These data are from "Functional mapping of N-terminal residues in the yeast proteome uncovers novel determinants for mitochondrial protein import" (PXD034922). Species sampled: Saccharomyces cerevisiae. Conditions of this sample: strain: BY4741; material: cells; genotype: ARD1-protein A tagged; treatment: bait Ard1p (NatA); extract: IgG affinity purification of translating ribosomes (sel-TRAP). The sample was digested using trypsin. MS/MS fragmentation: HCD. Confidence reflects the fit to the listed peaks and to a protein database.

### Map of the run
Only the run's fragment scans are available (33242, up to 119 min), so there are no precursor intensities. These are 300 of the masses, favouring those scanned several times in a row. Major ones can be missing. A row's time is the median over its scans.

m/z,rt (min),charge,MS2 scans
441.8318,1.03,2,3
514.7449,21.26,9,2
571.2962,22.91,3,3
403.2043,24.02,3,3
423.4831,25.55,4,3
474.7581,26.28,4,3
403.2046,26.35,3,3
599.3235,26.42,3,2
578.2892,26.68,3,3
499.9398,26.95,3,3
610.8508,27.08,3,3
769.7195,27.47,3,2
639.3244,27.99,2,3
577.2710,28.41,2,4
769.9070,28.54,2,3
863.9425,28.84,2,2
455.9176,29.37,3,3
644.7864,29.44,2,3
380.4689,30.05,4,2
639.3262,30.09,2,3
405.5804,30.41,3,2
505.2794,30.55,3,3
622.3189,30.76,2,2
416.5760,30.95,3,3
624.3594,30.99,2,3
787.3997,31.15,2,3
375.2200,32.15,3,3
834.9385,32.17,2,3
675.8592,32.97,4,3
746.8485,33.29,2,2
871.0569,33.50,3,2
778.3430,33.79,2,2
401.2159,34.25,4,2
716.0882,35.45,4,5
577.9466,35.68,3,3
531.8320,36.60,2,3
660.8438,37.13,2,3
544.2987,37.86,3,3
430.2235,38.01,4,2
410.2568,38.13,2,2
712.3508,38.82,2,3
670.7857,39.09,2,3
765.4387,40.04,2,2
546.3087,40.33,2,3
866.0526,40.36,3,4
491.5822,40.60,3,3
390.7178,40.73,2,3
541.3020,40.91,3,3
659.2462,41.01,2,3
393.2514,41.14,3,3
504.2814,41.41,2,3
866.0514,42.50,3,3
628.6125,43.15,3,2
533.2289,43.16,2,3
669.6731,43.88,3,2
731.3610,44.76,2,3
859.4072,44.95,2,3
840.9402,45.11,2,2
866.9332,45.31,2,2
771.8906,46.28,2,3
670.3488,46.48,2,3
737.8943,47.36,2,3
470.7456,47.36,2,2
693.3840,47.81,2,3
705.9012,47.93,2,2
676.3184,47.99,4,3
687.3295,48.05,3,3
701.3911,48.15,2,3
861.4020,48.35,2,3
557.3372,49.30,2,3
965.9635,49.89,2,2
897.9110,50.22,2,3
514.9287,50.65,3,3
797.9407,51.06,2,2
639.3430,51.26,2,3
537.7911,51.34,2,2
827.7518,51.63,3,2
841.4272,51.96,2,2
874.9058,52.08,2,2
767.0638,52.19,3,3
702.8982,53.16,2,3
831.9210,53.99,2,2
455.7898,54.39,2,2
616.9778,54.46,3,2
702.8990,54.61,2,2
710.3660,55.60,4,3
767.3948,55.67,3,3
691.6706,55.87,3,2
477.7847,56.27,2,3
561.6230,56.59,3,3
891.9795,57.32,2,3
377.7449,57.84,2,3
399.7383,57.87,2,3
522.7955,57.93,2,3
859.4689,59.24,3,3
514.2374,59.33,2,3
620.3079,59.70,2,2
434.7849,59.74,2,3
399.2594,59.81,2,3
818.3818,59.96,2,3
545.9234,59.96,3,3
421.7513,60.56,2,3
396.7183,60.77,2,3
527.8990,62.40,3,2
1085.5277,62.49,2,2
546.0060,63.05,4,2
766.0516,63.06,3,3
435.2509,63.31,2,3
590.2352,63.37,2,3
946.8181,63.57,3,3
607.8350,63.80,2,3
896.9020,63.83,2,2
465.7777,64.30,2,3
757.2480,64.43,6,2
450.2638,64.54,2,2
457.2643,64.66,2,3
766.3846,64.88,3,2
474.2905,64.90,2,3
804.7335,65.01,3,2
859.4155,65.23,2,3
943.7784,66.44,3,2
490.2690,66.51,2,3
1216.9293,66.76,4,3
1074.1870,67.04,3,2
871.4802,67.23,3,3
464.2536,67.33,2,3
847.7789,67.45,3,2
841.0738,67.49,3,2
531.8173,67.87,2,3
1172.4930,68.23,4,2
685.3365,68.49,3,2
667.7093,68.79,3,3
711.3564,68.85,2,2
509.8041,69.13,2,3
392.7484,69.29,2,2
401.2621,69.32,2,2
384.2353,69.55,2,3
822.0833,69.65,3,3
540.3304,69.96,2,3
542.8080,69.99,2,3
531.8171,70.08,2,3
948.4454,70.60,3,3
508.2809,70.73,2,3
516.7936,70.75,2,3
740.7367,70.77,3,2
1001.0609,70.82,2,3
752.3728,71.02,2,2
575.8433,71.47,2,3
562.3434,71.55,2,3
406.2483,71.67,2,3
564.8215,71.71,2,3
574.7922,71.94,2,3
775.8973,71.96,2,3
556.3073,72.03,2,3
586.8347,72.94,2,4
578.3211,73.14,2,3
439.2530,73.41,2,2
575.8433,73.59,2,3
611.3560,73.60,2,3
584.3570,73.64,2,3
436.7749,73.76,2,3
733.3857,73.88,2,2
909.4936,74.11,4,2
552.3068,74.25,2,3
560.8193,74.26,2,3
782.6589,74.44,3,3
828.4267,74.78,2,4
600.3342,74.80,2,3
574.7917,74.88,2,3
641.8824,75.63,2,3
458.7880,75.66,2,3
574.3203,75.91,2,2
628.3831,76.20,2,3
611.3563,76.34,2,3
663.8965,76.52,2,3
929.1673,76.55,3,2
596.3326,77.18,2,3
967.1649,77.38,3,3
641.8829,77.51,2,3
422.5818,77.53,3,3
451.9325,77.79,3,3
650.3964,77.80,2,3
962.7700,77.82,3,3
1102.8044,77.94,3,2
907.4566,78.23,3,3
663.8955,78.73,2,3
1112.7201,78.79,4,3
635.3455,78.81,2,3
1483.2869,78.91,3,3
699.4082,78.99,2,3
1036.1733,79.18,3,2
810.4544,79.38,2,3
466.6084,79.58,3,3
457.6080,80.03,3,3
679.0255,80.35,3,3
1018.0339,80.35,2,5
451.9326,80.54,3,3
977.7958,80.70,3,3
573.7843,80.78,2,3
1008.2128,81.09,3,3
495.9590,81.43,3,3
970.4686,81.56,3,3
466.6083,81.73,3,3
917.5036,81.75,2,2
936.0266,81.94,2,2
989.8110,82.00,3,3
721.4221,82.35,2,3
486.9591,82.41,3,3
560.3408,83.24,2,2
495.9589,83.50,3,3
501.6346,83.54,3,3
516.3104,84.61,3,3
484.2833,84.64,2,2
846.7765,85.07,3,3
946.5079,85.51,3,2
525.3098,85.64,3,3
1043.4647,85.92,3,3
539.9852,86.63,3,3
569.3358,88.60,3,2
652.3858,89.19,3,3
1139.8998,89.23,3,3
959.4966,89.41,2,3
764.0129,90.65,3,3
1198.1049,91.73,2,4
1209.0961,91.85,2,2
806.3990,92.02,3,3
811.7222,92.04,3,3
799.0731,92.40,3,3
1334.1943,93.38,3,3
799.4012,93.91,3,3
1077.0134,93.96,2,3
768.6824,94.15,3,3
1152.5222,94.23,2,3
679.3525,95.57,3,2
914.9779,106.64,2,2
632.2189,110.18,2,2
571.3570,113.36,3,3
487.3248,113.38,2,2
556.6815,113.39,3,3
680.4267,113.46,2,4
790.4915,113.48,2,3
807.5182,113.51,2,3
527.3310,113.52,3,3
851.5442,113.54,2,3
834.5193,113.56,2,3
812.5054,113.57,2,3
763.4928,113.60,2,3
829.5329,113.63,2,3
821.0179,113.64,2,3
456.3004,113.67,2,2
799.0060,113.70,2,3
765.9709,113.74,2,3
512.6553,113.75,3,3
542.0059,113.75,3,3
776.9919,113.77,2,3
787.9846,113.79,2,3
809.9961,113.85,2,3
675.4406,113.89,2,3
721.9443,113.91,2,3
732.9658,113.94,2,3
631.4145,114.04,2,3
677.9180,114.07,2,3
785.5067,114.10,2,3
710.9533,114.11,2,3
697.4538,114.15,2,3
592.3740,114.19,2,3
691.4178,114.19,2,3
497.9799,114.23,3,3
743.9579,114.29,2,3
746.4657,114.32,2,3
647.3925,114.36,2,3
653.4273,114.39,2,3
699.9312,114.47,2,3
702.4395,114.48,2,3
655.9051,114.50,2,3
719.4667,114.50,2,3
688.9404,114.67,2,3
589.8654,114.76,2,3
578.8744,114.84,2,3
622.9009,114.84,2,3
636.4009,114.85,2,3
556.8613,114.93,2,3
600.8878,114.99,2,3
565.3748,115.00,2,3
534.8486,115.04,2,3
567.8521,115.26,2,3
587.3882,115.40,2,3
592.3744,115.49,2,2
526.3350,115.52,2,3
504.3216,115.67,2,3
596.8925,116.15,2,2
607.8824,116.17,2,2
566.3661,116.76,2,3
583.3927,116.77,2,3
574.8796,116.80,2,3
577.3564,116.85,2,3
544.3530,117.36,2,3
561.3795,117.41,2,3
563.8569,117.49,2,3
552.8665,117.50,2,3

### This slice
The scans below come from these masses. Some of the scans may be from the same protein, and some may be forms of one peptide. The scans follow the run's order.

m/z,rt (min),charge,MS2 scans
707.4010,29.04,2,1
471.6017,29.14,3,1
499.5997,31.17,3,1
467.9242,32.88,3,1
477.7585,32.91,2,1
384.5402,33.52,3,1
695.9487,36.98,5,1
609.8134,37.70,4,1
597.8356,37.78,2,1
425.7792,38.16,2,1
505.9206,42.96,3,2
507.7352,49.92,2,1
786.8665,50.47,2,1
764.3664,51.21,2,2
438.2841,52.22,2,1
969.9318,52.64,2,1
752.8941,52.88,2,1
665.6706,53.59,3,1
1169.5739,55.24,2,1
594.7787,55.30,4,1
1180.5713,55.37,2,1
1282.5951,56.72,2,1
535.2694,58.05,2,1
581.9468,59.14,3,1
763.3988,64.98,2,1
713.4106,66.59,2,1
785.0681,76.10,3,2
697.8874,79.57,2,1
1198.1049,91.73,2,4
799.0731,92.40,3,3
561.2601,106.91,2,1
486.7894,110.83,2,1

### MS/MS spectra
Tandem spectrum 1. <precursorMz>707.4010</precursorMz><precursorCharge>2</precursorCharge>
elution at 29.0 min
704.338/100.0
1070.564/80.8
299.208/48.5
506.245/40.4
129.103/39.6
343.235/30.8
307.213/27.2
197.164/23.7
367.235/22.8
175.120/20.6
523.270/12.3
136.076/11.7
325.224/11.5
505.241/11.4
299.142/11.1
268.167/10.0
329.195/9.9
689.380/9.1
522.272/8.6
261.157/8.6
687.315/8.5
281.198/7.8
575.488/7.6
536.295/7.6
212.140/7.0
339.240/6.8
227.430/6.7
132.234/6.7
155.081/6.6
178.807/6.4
Fragment annotation: y2 +NK at 261.16 | y7 at 704.34 | y11 at 1070.56 | b3 +KTI at 343.24 | y1-H2O at 129.10 | y7-NH3 at 687.32 | b2-H2O at 212.14 | b3-H2O at 325.22 | internal PG at 155.08 | internal IPG at 268.17 | internal PGLV at 367.24
Call: KTIPGLVPGMSANK via the M+1 peak
Confidence: about even
From: Eukaryotic translation initiation factor 2A (YGR054W, P53235), if the peptide is right

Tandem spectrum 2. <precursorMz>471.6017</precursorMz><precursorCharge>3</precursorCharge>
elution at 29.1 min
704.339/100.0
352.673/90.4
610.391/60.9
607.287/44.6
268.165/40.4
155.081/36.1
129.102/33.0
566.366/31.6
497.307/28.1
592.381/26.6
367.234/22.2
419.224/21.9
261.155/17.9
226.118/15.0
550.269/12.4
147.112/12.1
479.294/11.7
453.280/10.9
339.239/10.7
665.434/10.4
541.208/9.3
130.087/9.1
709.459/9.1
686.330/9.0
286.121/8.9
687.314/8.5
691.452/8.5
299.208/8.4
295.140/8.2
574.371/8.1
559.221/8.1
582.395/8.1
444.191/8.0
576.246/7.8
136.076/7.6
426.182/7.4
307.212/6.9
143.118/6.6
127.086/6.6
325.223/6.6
Fragment annotation: y1 +K at 147.11 | y2 +N at 261.16 | y4 +SA at 419.22 | y5 +M at 550.27 | y6 +G at 607.29 | y7 +P at 704.34 | y7^2+ at 352.67 | b5 at 497.31 | b6 +L at 610.39 | b7 +V at 709.46 | y1-H2O at 129.10 | y1-NH3 at 130.09 | y6-H2O^2+ at 295.14 | y7-H2O at 686.33 | y7-NH3 at 687.31 | b3-H2O at 325.22 | b5-H2O at 479.29 | b6-H2O at 592.38 | b7-H2O at 691.45 | a6 at 582.40 | internal PG-CO at 127.09 | internal PG at 155.08 | internal IPG at 268.17 | internal PGM at 286.12 | internal PGLV at 367.23 | internal PGMSA at 444.19
Call: KTIPGLVPGMSANK
Confidence: almost certain
From: Eukaryotic translation initiation factor 2A (YGR054W, P53235)

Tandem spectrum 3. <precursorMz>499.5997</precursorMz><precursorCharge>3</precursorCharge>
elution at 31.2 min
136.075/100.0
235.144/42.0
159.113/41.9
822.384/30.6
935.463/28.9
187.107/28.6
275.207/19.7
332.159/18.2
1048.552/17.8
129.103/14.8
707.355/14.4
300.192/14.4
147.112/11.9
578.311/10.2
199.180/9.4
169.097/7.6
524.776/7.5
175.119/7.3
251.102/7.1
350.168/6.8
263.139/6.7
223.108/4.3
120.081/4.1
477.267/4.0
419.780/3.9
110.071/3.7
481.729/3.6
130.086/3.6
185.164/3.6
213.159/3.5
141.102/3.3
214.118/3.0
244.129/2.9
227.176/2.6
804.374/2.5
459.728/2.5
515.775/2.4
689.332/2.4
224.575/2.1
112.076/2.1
Fragment annotation: y1 +K at 147.11 | y2 +K at 275.21 | y4 +SD at 477.27 | y5 +T at 578.31 | y6 +E at 707.36 | y7 +D at 822.38 | y8 +L at 935.46 | y9 +L at 1048.55 | y9^2+ at 524.78 | b2 +VY at 263.14 | b3 +S at 350.17 | y1-H2O at 129.10 | y1-NH3 at 130.09 | y3-NH3^2+ at 187.11 | y7-H2O at 804.37 | y8-NH3^2+ at 459.73 | y9-H2O^2+ at 515.78 | b3-H2O at 332.16 | a2 at 235.14 | internal VL-CO at 185.16 | internal LL-CO at 199.18 | internal VL at 213.16 | internal YS-CO at 223.11 | internal LL at 227.18 | internal DK at 244.13 | internal YS at 251.10 | internal SVL at 300.19 | imm Y at 136.08
Call: VYSVLLDETSDKK
Confidence: almost certain
From: U3 small nucleolar RNA-associated protein 10 (UTP10, P42945)

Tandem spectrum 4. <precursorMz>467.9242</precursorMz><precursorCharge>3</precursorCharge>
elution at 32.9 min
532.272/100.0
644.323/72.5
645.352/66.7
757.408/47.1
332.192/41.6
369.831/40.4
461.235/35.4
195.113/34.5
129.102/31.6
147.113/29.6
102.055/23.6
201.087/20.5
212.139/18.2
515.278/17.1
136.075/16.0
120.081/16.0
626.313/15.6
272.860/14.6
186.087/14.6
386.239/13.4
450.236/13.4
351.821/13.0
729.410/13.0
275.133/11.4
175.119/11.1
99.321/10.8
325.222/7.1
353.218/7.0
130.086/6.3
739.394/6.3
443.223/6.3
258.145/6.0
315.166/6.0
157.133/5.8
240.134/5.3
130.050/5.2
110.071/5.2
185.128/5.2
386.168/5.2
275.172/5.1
Fragment annotation: y1 +K at 147.11 | y2 +Q at 275.17 | y3 +G at 332.19 | y4 +E at 461.24 | y5 +A at 532.27 | y6 +I at 645.35 | b4 at 386.24 | b5 +E at 515.28 | b5^2+ at 258.15 | b6 +E at 644.32 | b7 +I at 757.41 | y1-H2O at 129.10 | y1-NH3 at 130.09 | y3-NH3 at 315.17 | y4-H2O at 443.22 | b6-H2O at 626.31 | b7-H2O at 739.39 | a7 at 729.41 | internal IA-CO at 157.13 | internal IA at 185.13 | internal GQ at 186.09 | internal AE at 201.09 | internal AEGQ at 386.17 | imm E at 102.06
Call: KGSLEEIIAEGQK
Confidence: almost certain
From: Large ribosomal subunit protein P2B (RPP2B, P02400)

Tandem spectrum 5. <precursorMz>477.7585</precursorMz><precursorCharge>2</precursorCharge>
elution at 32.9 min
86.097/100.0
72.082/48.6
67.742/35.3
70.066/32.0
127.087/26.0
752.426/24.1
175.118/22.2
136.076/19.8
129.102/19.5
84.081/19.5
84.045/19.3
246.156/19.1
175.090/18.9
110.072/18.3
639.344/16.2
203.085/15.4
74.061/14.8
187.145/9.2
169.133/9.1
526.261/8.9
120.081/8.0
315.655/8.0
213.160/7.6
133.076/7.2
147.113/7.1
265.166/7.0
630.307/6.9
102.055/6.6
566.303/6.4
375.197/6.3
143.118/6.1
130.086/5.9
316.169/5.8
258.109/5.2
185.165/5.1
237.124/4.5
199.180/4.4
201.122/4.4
Fragment annotation: y1 +R at 175.12 | y4 +TSY at 526.26 | y5 +L at 639.34 | y6 +I at 752.43 | b2 +AM at 203.09 | b3 +I at 316.17 | a2 at 175.09 | imm T at 74.06 | imm L/I at 86.10 | imm Y at 136.08
Call: AMILTSYR
Confidence: almost certain
From: mRNA cleavage and polyadenylation factor CLP1 (CLP1, Q08685)

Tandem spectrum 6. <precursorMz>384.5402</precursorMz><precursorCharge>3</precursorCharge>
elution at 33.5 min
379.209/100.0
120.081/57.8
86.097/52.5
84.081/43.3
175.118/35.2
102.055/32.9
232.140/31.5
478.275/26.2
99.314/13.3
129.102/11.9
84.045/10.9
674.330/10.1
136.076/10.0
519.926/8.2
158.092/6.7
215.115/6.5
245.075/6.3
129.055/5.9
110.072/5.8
Fragment annotation: y1 +R at 175.12 | y2 +G at 232.14 | y3 +F at 379.21 | y4 +V at 478.28 | b6 at 674.33 | y1-NH3 at 158.09 | y2-NH3 at 215.12 | internal DE at 245.08 | imm E-H2O at 84.05 | imm K-NH3 at 84.08 | imm L/I at 86.10 | imm E at 102.06 | imm F at 120.08
Call: KSTLDEVFGR
Confidence: highly likely
From: Uncharacterized protein YHR097C (YHR097C, P38809)

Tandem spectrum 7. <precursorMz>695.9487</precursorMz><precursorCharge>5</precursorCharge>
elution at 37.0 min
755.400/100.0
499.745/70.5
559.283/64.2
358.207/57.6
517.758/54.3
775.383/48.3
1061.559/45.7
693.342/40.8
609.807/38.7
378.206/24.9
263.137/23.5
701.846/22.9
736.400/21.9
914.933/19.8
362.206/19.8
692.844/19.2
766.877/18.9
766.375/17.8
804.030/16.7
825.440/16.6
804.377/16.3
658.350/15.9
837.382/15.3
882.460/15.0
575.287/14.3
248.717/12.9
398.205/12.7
Fragment annotation: y3 +PNK at 358.21 | y5 +SN at 559.28 | y6 +V at 658.35 | y7 +P at 755.40 | y7^2+ at 378.21 | y17^2+ at 882.46 | b2 +YV at 263.14 | b3 +V at 362.21 | b10^2+ at 609.81 | b12^2+ +PS at 701.85 | b13^2+ +F at 775.38 | b21^3+ at 804.03 | b12-H2O^2+ at 692.84 | b12-NH3^2+ at 693.34 | b13-H2O^2+ at 766.38 | b13-NH3^2+ at 766.88 | internal PVSN at 398.21
Call: YVVVHRPHDDPSFYDTDASAHVLVPVSNPNK
Confidence: highly likely
From: Protein LTV1 (LTV1, P34078)

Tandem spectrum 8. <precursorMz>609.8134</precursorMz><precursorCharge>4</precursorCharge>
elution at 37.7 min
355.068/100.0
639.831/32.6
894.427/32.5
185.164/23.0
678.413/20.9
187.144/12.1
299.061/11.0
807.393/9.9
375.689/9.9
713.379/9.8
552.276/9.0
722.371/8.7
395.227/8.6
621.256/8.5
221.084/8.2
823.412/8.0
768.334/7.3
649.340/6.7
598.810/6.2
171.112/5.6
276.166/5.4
Fragment annotation: y2 +TR at 276.17 | y4 +FE at 552.28 | y6^2+ +PT at 375.69 | y7 +G at 807.39 | y8 +S at 894.43 | b12^2+ at 722.37 | b11-H2O^2+ at 639.83
Call: IQRPLHEGTYTFVSGPTFETR
Confidence: highly likely
From: Purine nucleoside phosphorylase (PNP1, Q05788)

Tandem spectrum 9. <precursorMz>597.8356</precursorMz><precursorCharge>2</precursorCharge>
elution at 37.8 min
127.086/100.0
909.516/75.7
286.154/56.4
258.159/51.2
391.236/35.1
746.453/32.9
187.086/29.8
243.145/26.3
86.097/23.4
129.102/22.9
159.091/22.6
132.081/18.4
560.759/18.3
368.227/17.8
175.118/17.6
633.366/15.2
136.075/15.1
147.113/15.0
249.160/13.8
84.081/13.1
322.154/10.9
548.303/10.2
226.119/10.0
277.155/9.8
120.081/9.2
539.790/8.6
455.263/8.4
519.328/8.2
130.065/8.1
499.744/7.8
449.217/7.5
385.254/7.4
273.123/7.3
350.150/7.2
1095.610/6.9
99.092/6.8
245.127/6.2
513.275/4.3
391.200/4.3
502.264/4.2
Fragment annotation: y1 +K at 147.11 | y3 +PF at 391.24 | y4 +K at 519.33 | y5 +N at 633.37 | y6 +L at 746.45 | y7 +Y at 909.52 | y7^2+ at 455.26 | y8^2+ +W at 548.30 | b2 +VW at 286.15 | b3 +Y at 449.22 | y1-H2O at 129.10 | y2-NH3 at 277.16 | y8-NH3^2+ at 539.79 | a2 at 258.16 | internal NK at 243.15 | internal PF at 245.13 | internal WY-CO at 322.15 | internal WY at 350.15 | internal YLN at 391.20 | imm K-NH3 at 84.08 | imm L/I at 86.10 | imm F at 120.08 | imm Y at 136.08 | imm W at 159.09
Call: VWYLNKPFK
Confidence: almost certain
From: Eukaryotic translation initiation factor 2A (YGR054W, P53235)

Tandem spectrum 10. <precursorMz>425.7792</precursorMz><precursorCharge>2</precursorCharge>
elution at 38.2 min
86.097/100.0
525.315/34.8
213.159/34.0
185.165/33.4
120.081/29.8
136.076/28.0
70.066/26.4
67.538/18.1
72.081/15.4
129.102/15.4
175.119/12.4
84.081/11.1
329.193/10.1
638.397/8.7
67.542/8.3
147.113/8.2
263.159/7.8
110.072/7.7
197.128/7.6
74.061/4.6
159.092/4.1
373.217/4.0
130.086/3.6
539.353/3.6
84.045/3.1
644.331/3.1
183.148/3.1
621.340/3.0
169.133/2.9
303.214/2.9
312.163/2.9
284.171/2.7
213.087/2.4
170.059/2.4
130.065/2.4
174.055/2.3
Fragment annotation: y1 +R at 175.12 | y3 +PG at 329.19 | y5 +PV at 525.32 | y5^2+ at 263.16 | y6 +L at 638.40 | b2 +VL at 213.16 | y3-NH3 at 312.16 | a2 at 185.17 | internal PV-CO at 169.13 | internal PV at 197.13 | imm P at 70.07 | imm V at 72.08 | imm L/I at 86.10
Call: VLLPVPGR
Confidence: highly likely
From: mRNA cleavage and polyadenylation factor CLP1 (CLP1, Q08685)

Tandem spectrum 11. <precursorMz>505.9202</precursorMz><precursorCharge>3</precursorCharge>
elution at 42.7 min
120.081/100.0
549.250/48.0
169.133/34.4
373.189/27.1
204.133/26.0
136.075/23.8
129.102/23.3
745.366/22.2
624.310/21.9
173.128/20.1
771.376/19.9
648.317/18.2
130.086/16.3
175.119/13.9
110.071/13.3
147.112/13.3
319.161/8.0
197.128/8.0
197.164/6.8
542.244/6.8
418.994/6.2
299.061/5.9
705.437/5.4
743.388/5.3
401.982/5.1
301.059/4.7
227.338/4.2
Fragment annotation: y1 +K at 147.11 | y2 +G at 204.13 | y3 +D at 319.16 | y5 +TE at 549.25 | y6 +V at 648.32 | y7 +P at 745.37 | y7^2+ at 373.19 | b6 at 624.31 | b7 +F at 771.38 | y1-H2O at 129.10 | y1-NH3 at 130.09 | a7 at 743.39 | internal PV-CO at 169.13 | internal PV at 197.13 | internal PVTED at 542.24 | imm F at 120.08
Call: KFGFSGFPVTEDGK
Confidence: almost certain
From: Inosine-5'-monophosphate dehydrogenase 4 (IMD4, P50094)

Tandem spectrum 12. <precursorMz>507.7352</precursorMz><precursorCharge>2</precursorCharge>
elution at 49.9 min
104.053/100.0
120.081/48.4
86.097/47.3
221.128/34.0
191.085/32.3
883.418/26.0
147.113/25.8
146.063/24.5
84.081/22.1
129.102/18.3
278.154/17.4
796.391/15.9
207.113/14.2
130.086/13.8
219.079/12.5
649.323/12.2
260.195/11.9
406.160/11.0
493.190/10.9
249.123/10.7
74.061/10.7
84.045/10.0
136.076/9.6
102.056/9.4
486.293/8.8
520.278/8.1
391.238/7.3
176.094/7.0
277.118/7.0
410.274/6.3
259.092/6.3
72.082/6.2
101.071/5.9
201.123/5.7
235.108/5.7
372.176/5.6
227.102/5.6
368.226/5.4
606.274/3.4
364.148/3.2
Fragment annotation: y1 +K at 147.11 | y2 +M at 278.15 | y3 +L at 391.24 | y4 +E at 520.28 | y5 +E at 649.32 | y6 +F at 796.39 | y7 +S at 883.42 | b2 +MS at 219.08 | y1-H2O at 129.10 | y1-NH3 at 130.09 | a2 at 191.09 | internal SF-CO at 207.11 | internal SF at 235.11 | internal FE-CO at 249.12 | internal EE at 259.09 | internal FE at 277.12 | internal SFE at 364.15 | internal EEL at 372.18 | internal FEE at 406.16 | internal SFEE at 493.19 | imm E-H2O at 84.05 | imm K-NH3 at 84.08 | imm L/I at 86.10 | imm E at 102.06 | imm M at 104.05 | imm F at 120.08
Call: MSFEELMK
Confidence: almost certain
From: Protein SPT2 (SPT2, P06843)

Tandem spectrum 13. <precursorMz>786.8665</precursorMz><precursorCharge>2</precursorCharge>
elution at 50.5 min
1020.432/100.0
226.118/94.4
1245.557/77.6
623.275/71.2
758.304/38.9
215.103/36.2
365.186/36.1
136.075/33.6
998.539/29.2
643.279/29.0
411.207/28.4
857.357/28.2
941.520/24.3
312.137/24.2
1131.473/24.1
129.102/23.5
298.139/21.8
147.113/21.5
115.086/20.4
Fragment annotation: y1 +K at 147.11 | y3 +SM at 365.19 | y5 +YD at 643.28 | y6 +D at 758.30 | y7 +V at 857.36 | y8 +Y at 1020.43 | y10 +PQ at 1245.56 | y10^2+ at 623.28 | b2 +VD at 215.10 | y1-H2O at 129.10 | y9-NH3 at 1131.47 | internal PQ at 226.12 | imm Y at 136.08
Call: VDLPQYVDYDSMK
Confidence: almost certain
From: E3 ubiquitin-protein ligase RSP5 (RSP5, P39940)

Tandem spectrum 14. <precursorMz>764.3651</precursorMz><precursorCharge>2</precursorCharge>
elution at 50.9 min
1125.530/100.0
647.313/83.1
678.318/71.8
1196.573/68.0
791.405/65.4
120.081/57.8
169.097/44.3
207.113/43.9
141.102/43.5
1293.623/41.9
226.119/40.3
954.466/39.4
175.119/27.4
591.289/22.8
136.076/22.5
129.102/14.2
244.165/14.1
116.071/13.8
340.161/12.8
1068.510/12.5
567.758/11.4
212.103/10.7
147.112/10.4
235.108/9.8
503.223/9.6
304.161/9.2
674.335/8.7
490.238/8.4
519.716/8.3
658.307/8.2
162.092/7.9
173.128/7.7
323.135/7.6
Fragment annotation: y1 +R at 175.12 | y2 +E at 304.16 | y3 +W at 490.24 | y4 +T at 591.29 | y5 +S at 678.32 | y6 +L at 791.41 | y7 +Y at 954.47 | y8 +N at 1068.51 | y9 +G at 1125.53 | y10 +A at 1196.57 | y11 +P at 1293.62 | y11^2+ at 647.31 | b2 +FS at 235.11 | a2 at 207.11 | internal PA-CO at 141.10 | internal PA at 169.10 | internal PAG at 226.12 | internal PAGN at 340.16 | internal PAGNY at 503.22 | imm F at 120.08 | imm Y at 136.08
Call: FSPAGNYLSTWER
Confidence: almost certain
From: Eukaryotic translation initiation factor 2A (YGR054W, P53235)

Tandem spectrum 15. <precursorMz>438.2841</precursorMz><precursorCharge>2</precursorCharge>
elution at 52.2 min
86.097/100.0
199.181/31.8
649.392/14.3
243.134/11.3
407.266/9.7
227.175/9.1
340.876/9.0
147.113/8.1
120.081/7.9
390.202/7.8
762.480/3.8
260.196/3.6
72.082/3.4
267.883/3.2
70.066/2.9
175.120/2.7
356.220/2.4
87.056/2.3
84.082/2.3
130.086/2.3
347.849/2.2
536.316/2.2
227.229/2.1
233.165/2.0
Fragment annotation: y1 +K at 147.11 | y2 +I at 260.20 | y3 +F at 407.27 | y5 +IE at 649.39 | y6 +L at 762.48 | b2 +IL at 227.18 | y1-NH3 at 130.09 | a2 at 199.18 | internal IE at 243.13 | internal LIE at 356.22 | internal IEF at 390.20 | imm K-NH3 at 84.08 | imm L/I at 86.10 | imm F at 120.08
Call: ILIEFIK
Confidence: almost certain
From: U3 small nucleolar RNA-associated protein 10 (UTP10, P42945)

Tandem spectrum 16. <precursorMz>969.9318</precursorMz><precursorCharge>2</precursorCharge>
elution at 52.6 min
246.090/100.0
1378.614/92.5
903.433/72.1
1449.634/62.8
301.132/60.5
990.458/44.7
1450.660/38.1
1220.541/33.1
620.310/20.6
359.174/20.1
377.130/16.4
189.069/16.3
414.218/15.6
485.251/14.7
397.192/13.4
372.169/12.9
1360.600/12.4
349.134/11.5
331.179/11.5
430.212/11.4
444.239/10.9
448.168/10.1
Fragment annotation: y4 at 620.31 | y7 +PGE at 903.43 | y8 +S at 990.46 | y10 +TE at 1220.54 | y12 +GT at 1378.61 | y13 +A at 1449.63 | b2 +MG at 189.07 | b3 +G at 246.09 | b4 +M at 377.13 | y12-H2O at 1360.60 | a4 at 349.13 | internal GGML at 359.17
Call: MGGMLAGTTESPGEYFYK
Confidence: almost certain
From: Inosine-5'-monophosphate dehydrogenase 4 (IMD4, P50094)

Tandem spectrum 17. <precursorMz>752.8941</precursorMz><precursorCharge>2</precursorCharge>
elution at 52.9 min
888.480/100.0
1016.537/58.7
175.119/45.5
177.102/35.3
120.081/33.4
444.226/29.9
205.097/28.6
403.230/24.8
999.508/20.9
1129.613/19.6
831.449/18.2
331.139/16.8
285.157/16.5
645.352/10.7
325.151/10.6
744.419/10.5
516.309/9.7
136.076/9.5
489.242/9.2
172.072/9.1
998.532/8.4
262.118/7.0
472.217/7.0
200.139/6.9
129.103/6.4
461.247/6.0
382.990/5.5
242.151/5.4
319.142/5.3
Fragment annotation: y1 +R at 175.12 | y3 +LD at 403.23 | y4 +I at 516.31 | y5 +E at 645.35 | y6 +V at 744.42 | y7 +S at 831.45 | y8 +G at 888.48 | y9 +Q at 1016.54 | y10 +L at 1129.61 | b2 +GF at 205.10 | b3 +G at 262.12 | b5 +NL at 489.24 | y9-H2O at 998.53 | y9-NH3 at 999.51 | b5-NH3 at 472.22 | a2 at 177.10 | a5 at 461.25 | internal GN at 172.07 | internal LQ at 242.15 | internal GNL at 285.16 | imm F at 120.08
Call: GFGNLQGSVEILDR
Confidence: almost certain
From: Eukaryotic translation initiation factor 2A (YGR054W, P53235)

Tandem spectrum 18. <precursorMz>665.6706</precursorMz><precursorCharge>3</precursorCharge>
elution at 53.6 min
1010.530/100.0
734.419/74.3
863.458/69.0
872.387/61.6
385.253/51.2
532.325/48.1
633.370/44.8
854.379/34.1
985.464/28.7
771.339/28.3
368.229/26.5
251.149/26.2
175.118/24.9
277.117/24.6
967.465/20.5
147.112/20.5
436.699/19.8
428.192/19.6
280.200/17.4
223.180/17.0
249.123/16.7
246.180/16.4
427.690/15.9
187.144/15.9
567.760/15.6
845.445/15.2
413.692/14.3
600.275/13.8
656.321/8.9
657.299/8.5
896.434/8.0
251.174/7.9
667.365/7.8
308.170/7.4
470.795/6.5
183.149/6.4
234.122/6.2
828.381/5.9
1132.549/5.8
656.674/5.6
Fragment annotation: y1 +R at 175.12 | y3 +PI at 385.25 | y4 +F at 532.33 | y5 +T at 633.37 | y6 +T at 734.42 | y7 +E at 863.46 | y8 +F at 1010.53 | b2 +LH at 251.15 | b3 +G at 308.17 | b5 +YE at 600.28 | b6 +G at 657.30 | b7 +N at 771.34 | b8 +T at 872.39 | b8^2+ at 436.70 | b9 +L at 985.46 | b10 +F at 1132.55 | y3-NH3 at 368.23 | y7-H2O at 845.45 | b8-H2O at 854.38 | b8-H2O^2+ at 427.69 | b9-H2O at 967.47 | internal TF at 249.12 | internal FE at 277.12
Call: LHGYEGNTLFETTFPIR
Confidence: almost certain
From: Purine nucleoside phosphorylase (PNP1, Q05788)

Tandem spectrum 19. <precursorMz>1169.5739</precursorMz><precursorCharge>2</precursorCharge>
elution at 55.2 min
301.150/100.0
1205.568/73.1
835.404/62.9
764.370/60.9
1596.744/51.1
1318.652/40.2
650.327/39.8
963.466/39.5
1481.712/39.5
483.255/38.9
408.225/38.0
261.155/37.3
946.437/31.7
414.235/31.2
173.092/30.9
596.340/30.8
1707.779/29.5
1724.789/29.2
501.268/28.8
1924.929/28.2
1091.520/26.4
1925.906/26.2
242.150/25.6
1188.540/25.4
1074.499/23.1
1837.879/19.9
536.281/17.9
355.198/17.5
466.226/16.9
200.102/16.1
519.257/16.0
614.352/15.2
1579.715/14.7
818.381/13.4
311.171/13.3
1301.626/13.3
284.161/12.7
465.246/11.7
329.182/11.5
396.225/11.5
Fragment annotation: y2 +NK at 261.16 | y3 +F at 408.23 | y4 +Q at 536.28 | y5 +N at 650.33 | y6 +N at 764.37 | y7 +A at 835.40 | y8 +Q at 963.47 | y9 +Q at 1091.52 | y10 +N at 1205.57 | y11 +L at 1318.65 | y12 +Y at 1481.71 | y13 +D at 1596.74 | y14 +Q at 1724.79 | y15 +L at 1837.88 | y16 +S at 1924.93 | b2 +TA at 173.09 | b3 +Q at 301.15 | b4 +L at 414.24 | b5 +S at 501.27 | b6 +L at 614.35 | y4-NH3 at 519.26 | y7-NH3 at 818.38 | y8-NH3 at 946.44 | y9-NH3 at 1074.50 | y10-NH3 at 1188.54 | y11-NH3 at 1301.63 | y13-NH3 at 1579.72 | y14-NH3 at 1707.78 | b4-H2O at 396.23 | b5-H2O at 483.26 | b6-H2O at 596.34 | internal AQ at 200.10 | internal QL at 242.15 | internal QLS-H2O at 311.17 | internal QLS at 329.18
Call: TAQLSLQDYLNQQANNQFNK
Confidence: almost certain
From: Suppressor protein STM1 (STM1, P39015)

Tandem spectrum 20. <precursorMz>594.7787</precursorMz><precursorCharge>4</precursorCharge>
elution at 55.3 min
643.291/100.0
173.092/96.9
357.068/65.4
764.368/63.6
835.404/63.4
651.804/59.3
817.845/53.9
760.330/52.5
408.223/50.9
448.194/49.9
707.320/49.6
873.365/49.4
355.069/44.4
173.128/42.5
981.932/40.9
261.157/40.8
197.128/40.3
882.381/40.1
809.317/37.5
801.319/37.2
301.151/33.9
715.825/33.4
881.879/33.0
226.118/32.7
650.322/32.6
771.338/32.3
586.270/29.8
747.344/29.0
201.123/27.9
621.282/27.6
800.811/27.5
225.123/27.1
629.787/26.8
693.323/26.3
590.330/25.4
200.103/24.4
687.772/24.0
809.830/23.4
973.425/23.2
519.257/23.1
Against scan 19, this peptide measures about 37.95 Da heavier. Recurring here: scan 19's b2, b3, y2, y3, y5, y6 and y7.
Fragment annotation: y2 +NK at 261.16 | y3 +F at 408.22 | y5 +NQ at 650.32 | y6 +N at 764.37 | y7 +A at 835.40 | y13^2+ at 817.85 | y14^2+ +Q at 881.88 | y16^2+ +SL at 981.93 | b2 +TA at 173.09 | b3 +Q at 301.15 | y4-NH3 at 519.26 | y6-NH3 at 747.34 | y14-NH3^2+ at 873.37 | y16-NH3^2+ at 973.43 | y14^2+ isotope at 882.38
Call: TAQLSLQDYLNQQANNQFNK plus a calcium ion in place of two protons (+37.947 Da), site not determined
Confidence: highly likely
From: Suppressor protein STM1 (STM1, P39015)

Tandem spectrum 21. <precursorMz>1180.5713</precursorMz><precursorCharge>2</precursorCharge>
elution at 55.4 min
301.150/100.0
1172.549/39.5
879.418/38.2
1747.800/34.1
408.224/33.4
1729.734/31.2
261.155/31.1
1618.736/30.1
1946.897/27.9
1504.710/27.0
Fragment annotation: y2 +NK at 261.16 | y3 +F at 408.22 | y13 at 1618.74 | y16 +SLQ at 1946.90 | b3 +TAQ at 301.15 | b8 at 879.42
Call: TAQLSLQDYLNQQANNQFNK plus a sodium ion in place of a proton (+21.982 Da), site not determined
Confidence: about even
From: Suppressor protein STM1 (STM1, P39015), if the peptide is right

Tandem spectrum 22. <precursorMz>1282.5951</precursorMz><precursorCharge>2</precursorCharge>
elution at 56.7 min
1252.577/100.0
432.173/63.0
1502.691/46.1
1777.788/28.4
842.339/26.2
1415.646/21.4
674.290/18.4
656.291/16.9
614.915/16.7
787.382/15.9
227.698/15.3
Fragment annotation: y11 at 1252.58 | y12 +Y at 1415.65 | y13 +S at 1502.69 | y15 +FQ at 1777.79 | b4 at 432.17 | b6 +IE at 674.29 | b7 +L at 787.38 | b6-H2O at 656.29
Call: TSQDIELFQSYPTFEQSNTNSK
Confidence: highly likely
From: Eukaryotic translation initiation factor 2A (YGR054W, P53235)

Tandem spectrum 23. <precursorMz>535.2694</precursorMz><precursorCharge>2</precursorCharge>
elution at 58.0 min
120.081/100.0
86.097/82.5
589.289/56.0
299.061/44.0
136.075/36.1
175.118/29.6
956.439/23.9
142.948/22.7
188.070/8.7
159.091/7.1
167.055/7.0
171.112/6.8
Fragment annotation: y1 +R at 175.12 | y4 +PWM at 589.29 | y7 +GFY at 956.44 | b2 +LG at 171.11 | imm L/I at 86.10 | imm F at 120.08 | imm Y at 136.08 | imm W at 159.09
Call: LGFYPWMR
Confidence: almost certain
From: Small ribosomal subunit protein uS13m (SWS2, P53937)

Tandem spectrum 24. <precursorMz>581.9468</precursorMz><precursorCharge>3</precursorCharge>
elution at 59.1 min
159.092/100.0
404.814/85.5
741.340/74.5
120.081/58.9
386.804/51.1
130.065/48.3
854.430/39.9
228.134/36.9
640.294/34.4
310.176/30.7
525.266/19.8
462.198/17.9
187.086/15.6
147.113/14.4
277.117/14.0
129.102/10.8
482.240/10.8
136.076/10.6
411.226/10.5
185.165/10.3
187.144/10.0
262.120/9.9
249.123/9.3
Fragment annotation: y1 +K at 147.11 | y2 +Y at 310.18 | y3 +T at 411.23 | y4 +N at 525.27 | y5 +D at 640.29 | y6 +T at 741.34 | y7 +L at 854.43 | b2 +IN at 228.13 | y1-H2O at 129.10 | internal FE-CO at 249.12 | internal NF at 262.12 | internal FE at 277.12 | internal NFEA at 462.20 | imm F at 120.08 | imm Y at 136.08 | imm W at 159.09
Call: INFEAWELTDNTYK
Confidence: almost certain
From: Suppressor protein SRP40 (SRP40, P32583)

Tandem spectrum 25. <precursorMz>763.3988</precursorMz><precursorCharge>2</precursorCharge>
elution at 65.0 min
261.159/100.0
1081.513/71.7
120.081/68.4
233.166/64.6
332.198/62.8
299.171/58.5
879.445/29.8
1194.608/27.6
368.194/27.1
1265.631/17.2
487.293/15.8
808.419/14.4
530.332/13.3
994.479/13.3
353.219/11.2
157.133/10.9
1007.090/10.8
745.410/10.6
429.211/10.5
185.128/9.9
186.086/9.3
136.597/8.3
Fragment annotation: y4 at 530.33 | y6 +YD at 808.42 | y7 +A at 879.45 | y8 +D at 994.48 | y9 +S at 1081.51 | y10 +L at 1194.61 | y11 +A at 1265.63 | b2 +FL at 261.16 | b3 +A at 332.20 | a2 at 233.17 | internal LA-CO at 157.13 | internal LA at 185.13 | imm F at 120.08
Call: FLALSDAYDLELR
Confidence: almost certain
From: Purine nucleoside phosphorylase (PNP1, Q05788)

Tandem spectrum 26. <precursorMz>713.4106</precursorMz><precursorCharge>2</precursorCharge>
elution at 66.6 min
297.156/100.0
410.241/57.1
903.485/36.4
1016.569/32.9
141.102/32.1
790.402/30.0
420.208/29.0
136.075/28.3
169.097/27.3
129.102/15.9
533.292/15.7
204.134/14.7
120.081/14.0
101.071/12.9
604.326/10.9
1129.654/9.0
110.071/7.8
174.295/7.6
Fragment annotation: y2 +GK at 204.13 | y4 +SE at 420.21 | y5 +L at 533.29 | y6 +A at 604.33 | y7 +W at 790.40 | y8 +I at 903.49 | y9 +I at 1016.57 | y10 +L at 1129.65 | b2 +PA at 169.10 | b3 +Q at 297.16 | b4 +L at 410.24 | y1-H2O at 129.10 | a2 at 141.10 | imm Q at 101.07
Call: PAQLIIWALSEGK
Confidence: almost certain
From: Eukaryotic translation initiation factor 2A (YGR054W, P53235)

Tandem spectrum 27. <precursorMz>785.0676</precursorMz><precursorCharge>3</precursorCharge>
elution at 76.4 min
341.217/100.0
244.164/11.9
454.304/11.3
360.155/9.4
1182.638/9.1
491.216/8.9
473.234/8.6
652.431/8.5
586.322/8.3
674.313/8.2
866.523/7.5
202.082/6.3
Fragment annotation: y2 +PK at 244.16 | y3 +P at 341.22 | y4 +L at 454.30 | y6 +VV at 652.43 | y8 +DV at 866.52 | b2 +SN at 202.08 | b6 at 674.31 | internal PFD at 360.16 | internal PFDL at 473.23 | internal PFDLL at 586.32
Call: SNPFDLLGNDVEDADVVVLPPK
Confidence: highly likely
From: Suppressor protein STM1 (STM1, P39015)

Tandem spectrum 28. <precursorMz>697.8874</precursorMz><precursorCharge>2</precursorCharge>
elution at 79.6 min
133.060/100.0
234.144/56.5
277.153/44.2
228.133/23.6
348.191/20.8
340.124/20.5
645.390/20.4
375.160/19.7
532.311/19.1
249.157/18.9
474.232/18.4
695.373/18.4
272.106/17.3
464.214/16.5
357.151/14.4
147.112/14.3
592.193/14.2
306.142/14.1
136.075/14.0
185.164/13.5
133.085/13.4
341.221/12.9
Fragment annotation: y1 +N at 133.06 | y4 +QGG at 375.16 | y5 +V at 474.23 | b2 +YL at 277.15 | b3 +A at 348.19 | b6 +AYL at 695.37 | y4-H2O at 357.15 | a2 at 249.16 | internal VQ at 228.13 | internal AAY at 306.14 | imm Y at 136.08
Call: YLAAYLLLVQGGN
Confidence: almost certain
From: Large ribosomal subunit protein P2B (RPP2B, P02400)

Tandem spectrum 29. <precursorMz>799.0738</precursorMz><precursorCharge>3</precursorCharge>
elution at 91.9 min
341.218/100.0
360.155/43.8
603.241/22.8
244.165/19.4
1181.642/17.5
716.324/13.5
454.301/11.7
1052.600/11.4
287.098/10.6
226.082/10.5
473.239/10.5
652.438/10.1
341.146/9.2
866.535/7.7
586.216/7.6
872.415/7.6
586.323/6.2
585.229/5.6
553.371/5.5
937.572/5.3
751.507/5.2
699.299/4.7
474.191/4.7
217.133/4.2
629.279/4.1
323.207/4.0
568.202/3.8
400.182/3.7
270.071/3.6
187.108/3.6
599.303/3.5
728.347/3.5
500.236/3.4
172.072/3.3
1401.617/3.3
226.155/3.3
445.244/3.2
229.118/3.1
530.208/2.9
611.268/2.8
Compared with scan 27, this peptide measures about 42.02 Da heavier. The peaks in common include scan 27's y2, y3, y4, y6 and y8. Moved by the same mass: that scan's b6 to 716.32.
Fragment annotation: y2 +PK at 244.17 | y3 +P at 341.22 | y4 +L at 454.30 | y5 +V at 553.37 | y6 +V at 652.44 | y7 +V at 751.51 | y8 +D at 866.54 | y9 +A at 937.57 | y10 +D at 1052.60 | y11 +E at 1181.64 | b3 +(+42.01)-SNP at 341.15 | b5 +FD at 603.24 | b6 +L at 716.32 | y2-H2O at 226.16 | y3-H2O at 323.21 | b2-H2O at 226.08 | b5-H2O at 585.23 | b5-NH3 at 586.22 | b6-NH3 at 699.30 | internal GN at 172.07 | internal DL at 229.12 | internal GND at 287.10 | internal PFD at 360.16 | internal LGND at 400.18 | internal PFDL at 473.24 | internal PFDLL at 586.32
Call: (+42.01)-SNPFDLLGNDVEDADVVVLPPK
Confidence: almost certain
From: Suppressor protein STM1 (STM1, P39015)

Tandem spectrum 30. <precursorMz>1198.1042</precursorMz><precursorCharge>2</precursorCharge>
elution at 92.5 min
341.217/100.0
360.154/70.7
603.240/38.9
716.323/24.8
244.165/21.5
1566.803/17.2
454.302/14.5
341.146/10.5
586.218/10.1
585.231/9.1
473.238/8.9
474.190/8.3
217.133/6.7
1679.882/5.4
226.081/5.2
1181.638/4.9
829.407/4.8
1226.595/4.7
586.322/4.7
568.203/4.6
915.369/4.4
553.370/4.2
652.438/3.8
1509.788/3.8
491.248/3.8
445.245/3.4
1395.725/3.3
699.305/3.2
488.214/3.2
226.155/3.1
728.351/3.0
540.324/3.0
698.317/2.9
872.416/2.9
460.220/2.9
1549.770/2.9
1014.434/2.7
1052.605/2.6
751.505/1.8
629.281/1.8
The same neutral mass as scan 29, at another charge. Shared peaks include that scan's y2, y3, y4, y5, y6, y7, y10 and y11.
Fragment annotation: y2 +PK at 244.17 | y3 +P at 341.22 | y4 +L at 454.30 | y5 +V at 553.37 | y6 +V at 652.44 | y7 +V at 751.51 | y10 +DAD at 1052.61 | y11 +E at 1181.64 | y13 +DV at 1395.73 | y14 +N at 1509.79 | y15 +G at 1566.80 | y16 +L at 1679.88 | b3 +(+42.01)-SNP at 341.15 | b4 +F at 488.21 | b5 +D at 603.24 | b6 +L at 716.32 | b7 +L at 829.41 | y2-H2O at 226.16 | y15-NH3 at 1549.77 | b2-H2O at 226.08 | b5-H2O at 585.23 | b5-NH3 at 586.22 | b6-H2O at 698.32 | a4 at 460.22 | internal PFD at 360.15 | internal PFDL at 473.24 | internal PFDLL at 586.32
Call: (+42.01)-SNPFDLLGNDVEDADVVVLPPK
Confidence: almost certain
From: Suppressor protein STM1 (STM1, P39015)

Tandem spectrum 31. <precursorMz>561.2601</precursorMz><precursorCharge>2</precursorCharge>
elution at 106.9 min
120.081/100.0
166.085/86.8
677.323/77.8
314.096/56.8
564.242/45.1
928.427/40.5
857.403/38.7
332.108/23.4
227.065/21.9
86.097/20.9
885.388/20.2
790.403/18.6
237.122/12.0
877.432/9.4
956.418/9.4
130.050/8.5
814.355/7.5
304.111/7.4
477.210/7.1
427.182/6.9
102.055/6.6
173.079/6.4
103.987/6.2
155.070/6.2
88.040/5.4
Fragment annotation: y1 +F at 166.09 | y2 +A at 237.12 | b7 at 814.36 | b8 +A at 885.39 | b9 +A at 956.42 | a1 at 102.06 | a9 at 928.43 | imm D at 88.04 | imm F at 120.08
Call: EKQESPDAAF
Confidence: more likely than not
From: RNA polymerase-associated protein LEO1 (LEO1, P38439), if the peptide is right

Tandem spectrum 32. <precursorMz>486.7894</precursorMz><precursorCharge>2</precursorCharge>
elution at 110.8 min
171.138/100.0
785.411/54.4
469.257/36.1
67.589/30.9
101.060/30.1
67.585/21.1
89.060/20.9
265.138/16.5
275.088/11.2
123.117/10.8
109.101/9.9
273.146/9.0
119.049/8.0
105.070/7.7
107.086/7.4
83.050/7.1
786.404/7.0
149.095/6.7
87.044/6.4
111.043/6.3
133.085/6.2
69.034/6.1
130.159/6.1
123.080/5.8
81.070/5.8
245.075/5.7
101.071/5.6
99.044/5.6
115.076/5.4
Fragment annotation: none
Call: no peptide assigned

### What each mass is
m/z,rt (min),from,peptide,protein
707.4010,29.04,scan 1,KTIPGLVPGMSANK via the M+1 peak (uncertain),"YGR054W, if the peptide is right"
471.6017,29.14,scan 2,KTIPGLVPGMSANK,YGR054W
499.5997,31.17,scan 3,VYSVLLDETSDKK,UTP10
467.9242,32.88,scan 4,KGSLEEIIAEGQK,RPP2B
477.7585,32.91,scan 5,AMILTSYR,CLP1
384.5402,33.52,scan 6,KSTLDEVFGR,YHR097C
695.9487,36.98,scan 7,YVVVHRPHDDPSFYDTDASAHVLVPVSNPNK,LTV1
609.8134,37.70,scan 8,IQRPLHEGTYTFVSGPTFETR,PNP1
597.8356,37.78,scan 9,VWYLNKPFK,YGR054W
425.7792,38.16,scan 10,VLLPVPGR,CLP1
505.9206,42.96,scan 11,KFGFSGFPVTEDGK,IMD4
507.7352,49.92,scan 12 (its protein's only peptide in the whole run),MSFEELMK,SPT2 (rests on one peptide)
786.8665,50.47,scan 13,VDLPQYVDYDSMK,RSP5
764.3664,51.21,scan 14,FSPAGNYLSTWER,YGR054W
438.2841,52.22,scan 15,ILIEFIK,UTP10
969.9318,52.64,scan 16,MGGMLAGTTESPGEYFYK,IMD4
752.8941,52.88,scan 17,GFGNLQGSVEILDR,YGR054W
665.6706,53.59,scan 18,LHGYEGNTLFETTFPIR,PNP1
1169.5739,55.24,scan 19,TAQLSLQDYLNQQANNQFNK,STM1
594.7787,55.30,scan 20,"TAQLSLQDYLNQQANNQFNK plus a calcium ion in place of two protons (+37.947 Da), site not determined",STM1
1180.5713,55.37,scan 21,TAQLSLQDYLNQQANNQFNK with a sodium ion in place of a proton (+21.982 Da); the site is not settled (only a guess),"STM1, if the peptide is right"
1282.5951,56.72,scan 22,TSQDIELFQSYPTFEQSNTNSK,YGR054W
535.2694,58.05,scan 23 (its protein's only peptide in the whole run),LGFYPWMR,SWS2 (rests on one peptide)
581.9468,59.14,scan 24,INFEAWELTDNTYK,SRP40
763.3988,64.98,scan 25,FLALSDAYDLELR,PNP1
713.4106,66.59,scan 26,PAQLIIWALSEGK,YGR054W
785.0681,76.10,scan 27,SNPFDLLGNDVEDADVVVLPPK,STM1
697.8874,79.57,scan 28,YLAAYLLLVQGGN,RPP2B
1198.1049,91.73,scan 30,(+42.01)-SNPFDLLGNDVEDADVVVLPPK,STM1
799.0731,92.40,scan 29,(+42.01)-SNPFDLLGNDVEDADVVVLPPK,STM1
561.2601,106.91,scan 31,EKQESPDAAF (uncertain),"LEO1, if the peptide is right"
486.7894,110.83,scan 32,unlabelled,-

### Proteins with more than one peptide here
- Scans 2, 9, 14, 17, 22 and 26: 6 peptides of Eukaryotic translation initiation factor 2A (YGR054W, P53235). These scans cover residues 9-30, 79-91, 104-112, 208-220, 351-364 and 532-545 of its 642 residues. Scan 1 may belong here too.
- Scans 3 and 15: 2 peptides of U3 small nucleolar RNA-associated protein 10 (UTP10, P42945). These scans cover residues 1067-1073 and 1162-1174 of its 1769 residues.
- Scans 4 and 28: 2 peptides of Large ribosomal subunit protein P2B (RPP2B, P02400). These scans cover residues 3-15 and 49-61 of its 110 residues.
- Scans 5 and 10: 2 peptides of mRNA cleavage and polyadenylation factor CLP1 (CLP1, Q08685). These scans cover residues 423-430 and 435-442 of its 445 residues.
- Scans 8, 18 and 25: 3 peptides of Purine nucleoside phosphorylase (PNP1, Q05788). These scans cover residues 102-118, 177-189 and 201-221 of its 311 residues.
- Scans 11 and 16: 2 peptides of Inosine-5'-monophosphate dehydrogenase 4 (IMD4, P50094). These scans cover residues 144-157 and 391-408 of its 524 residues.
- Scans 19, 20, 27, 29 and 30: 2 peptides of Suppressor protein STM1 (STM1, P39015). These scans cover residues 2-23 and 146-165 of its 273 residues. Scan 21 may belong here too.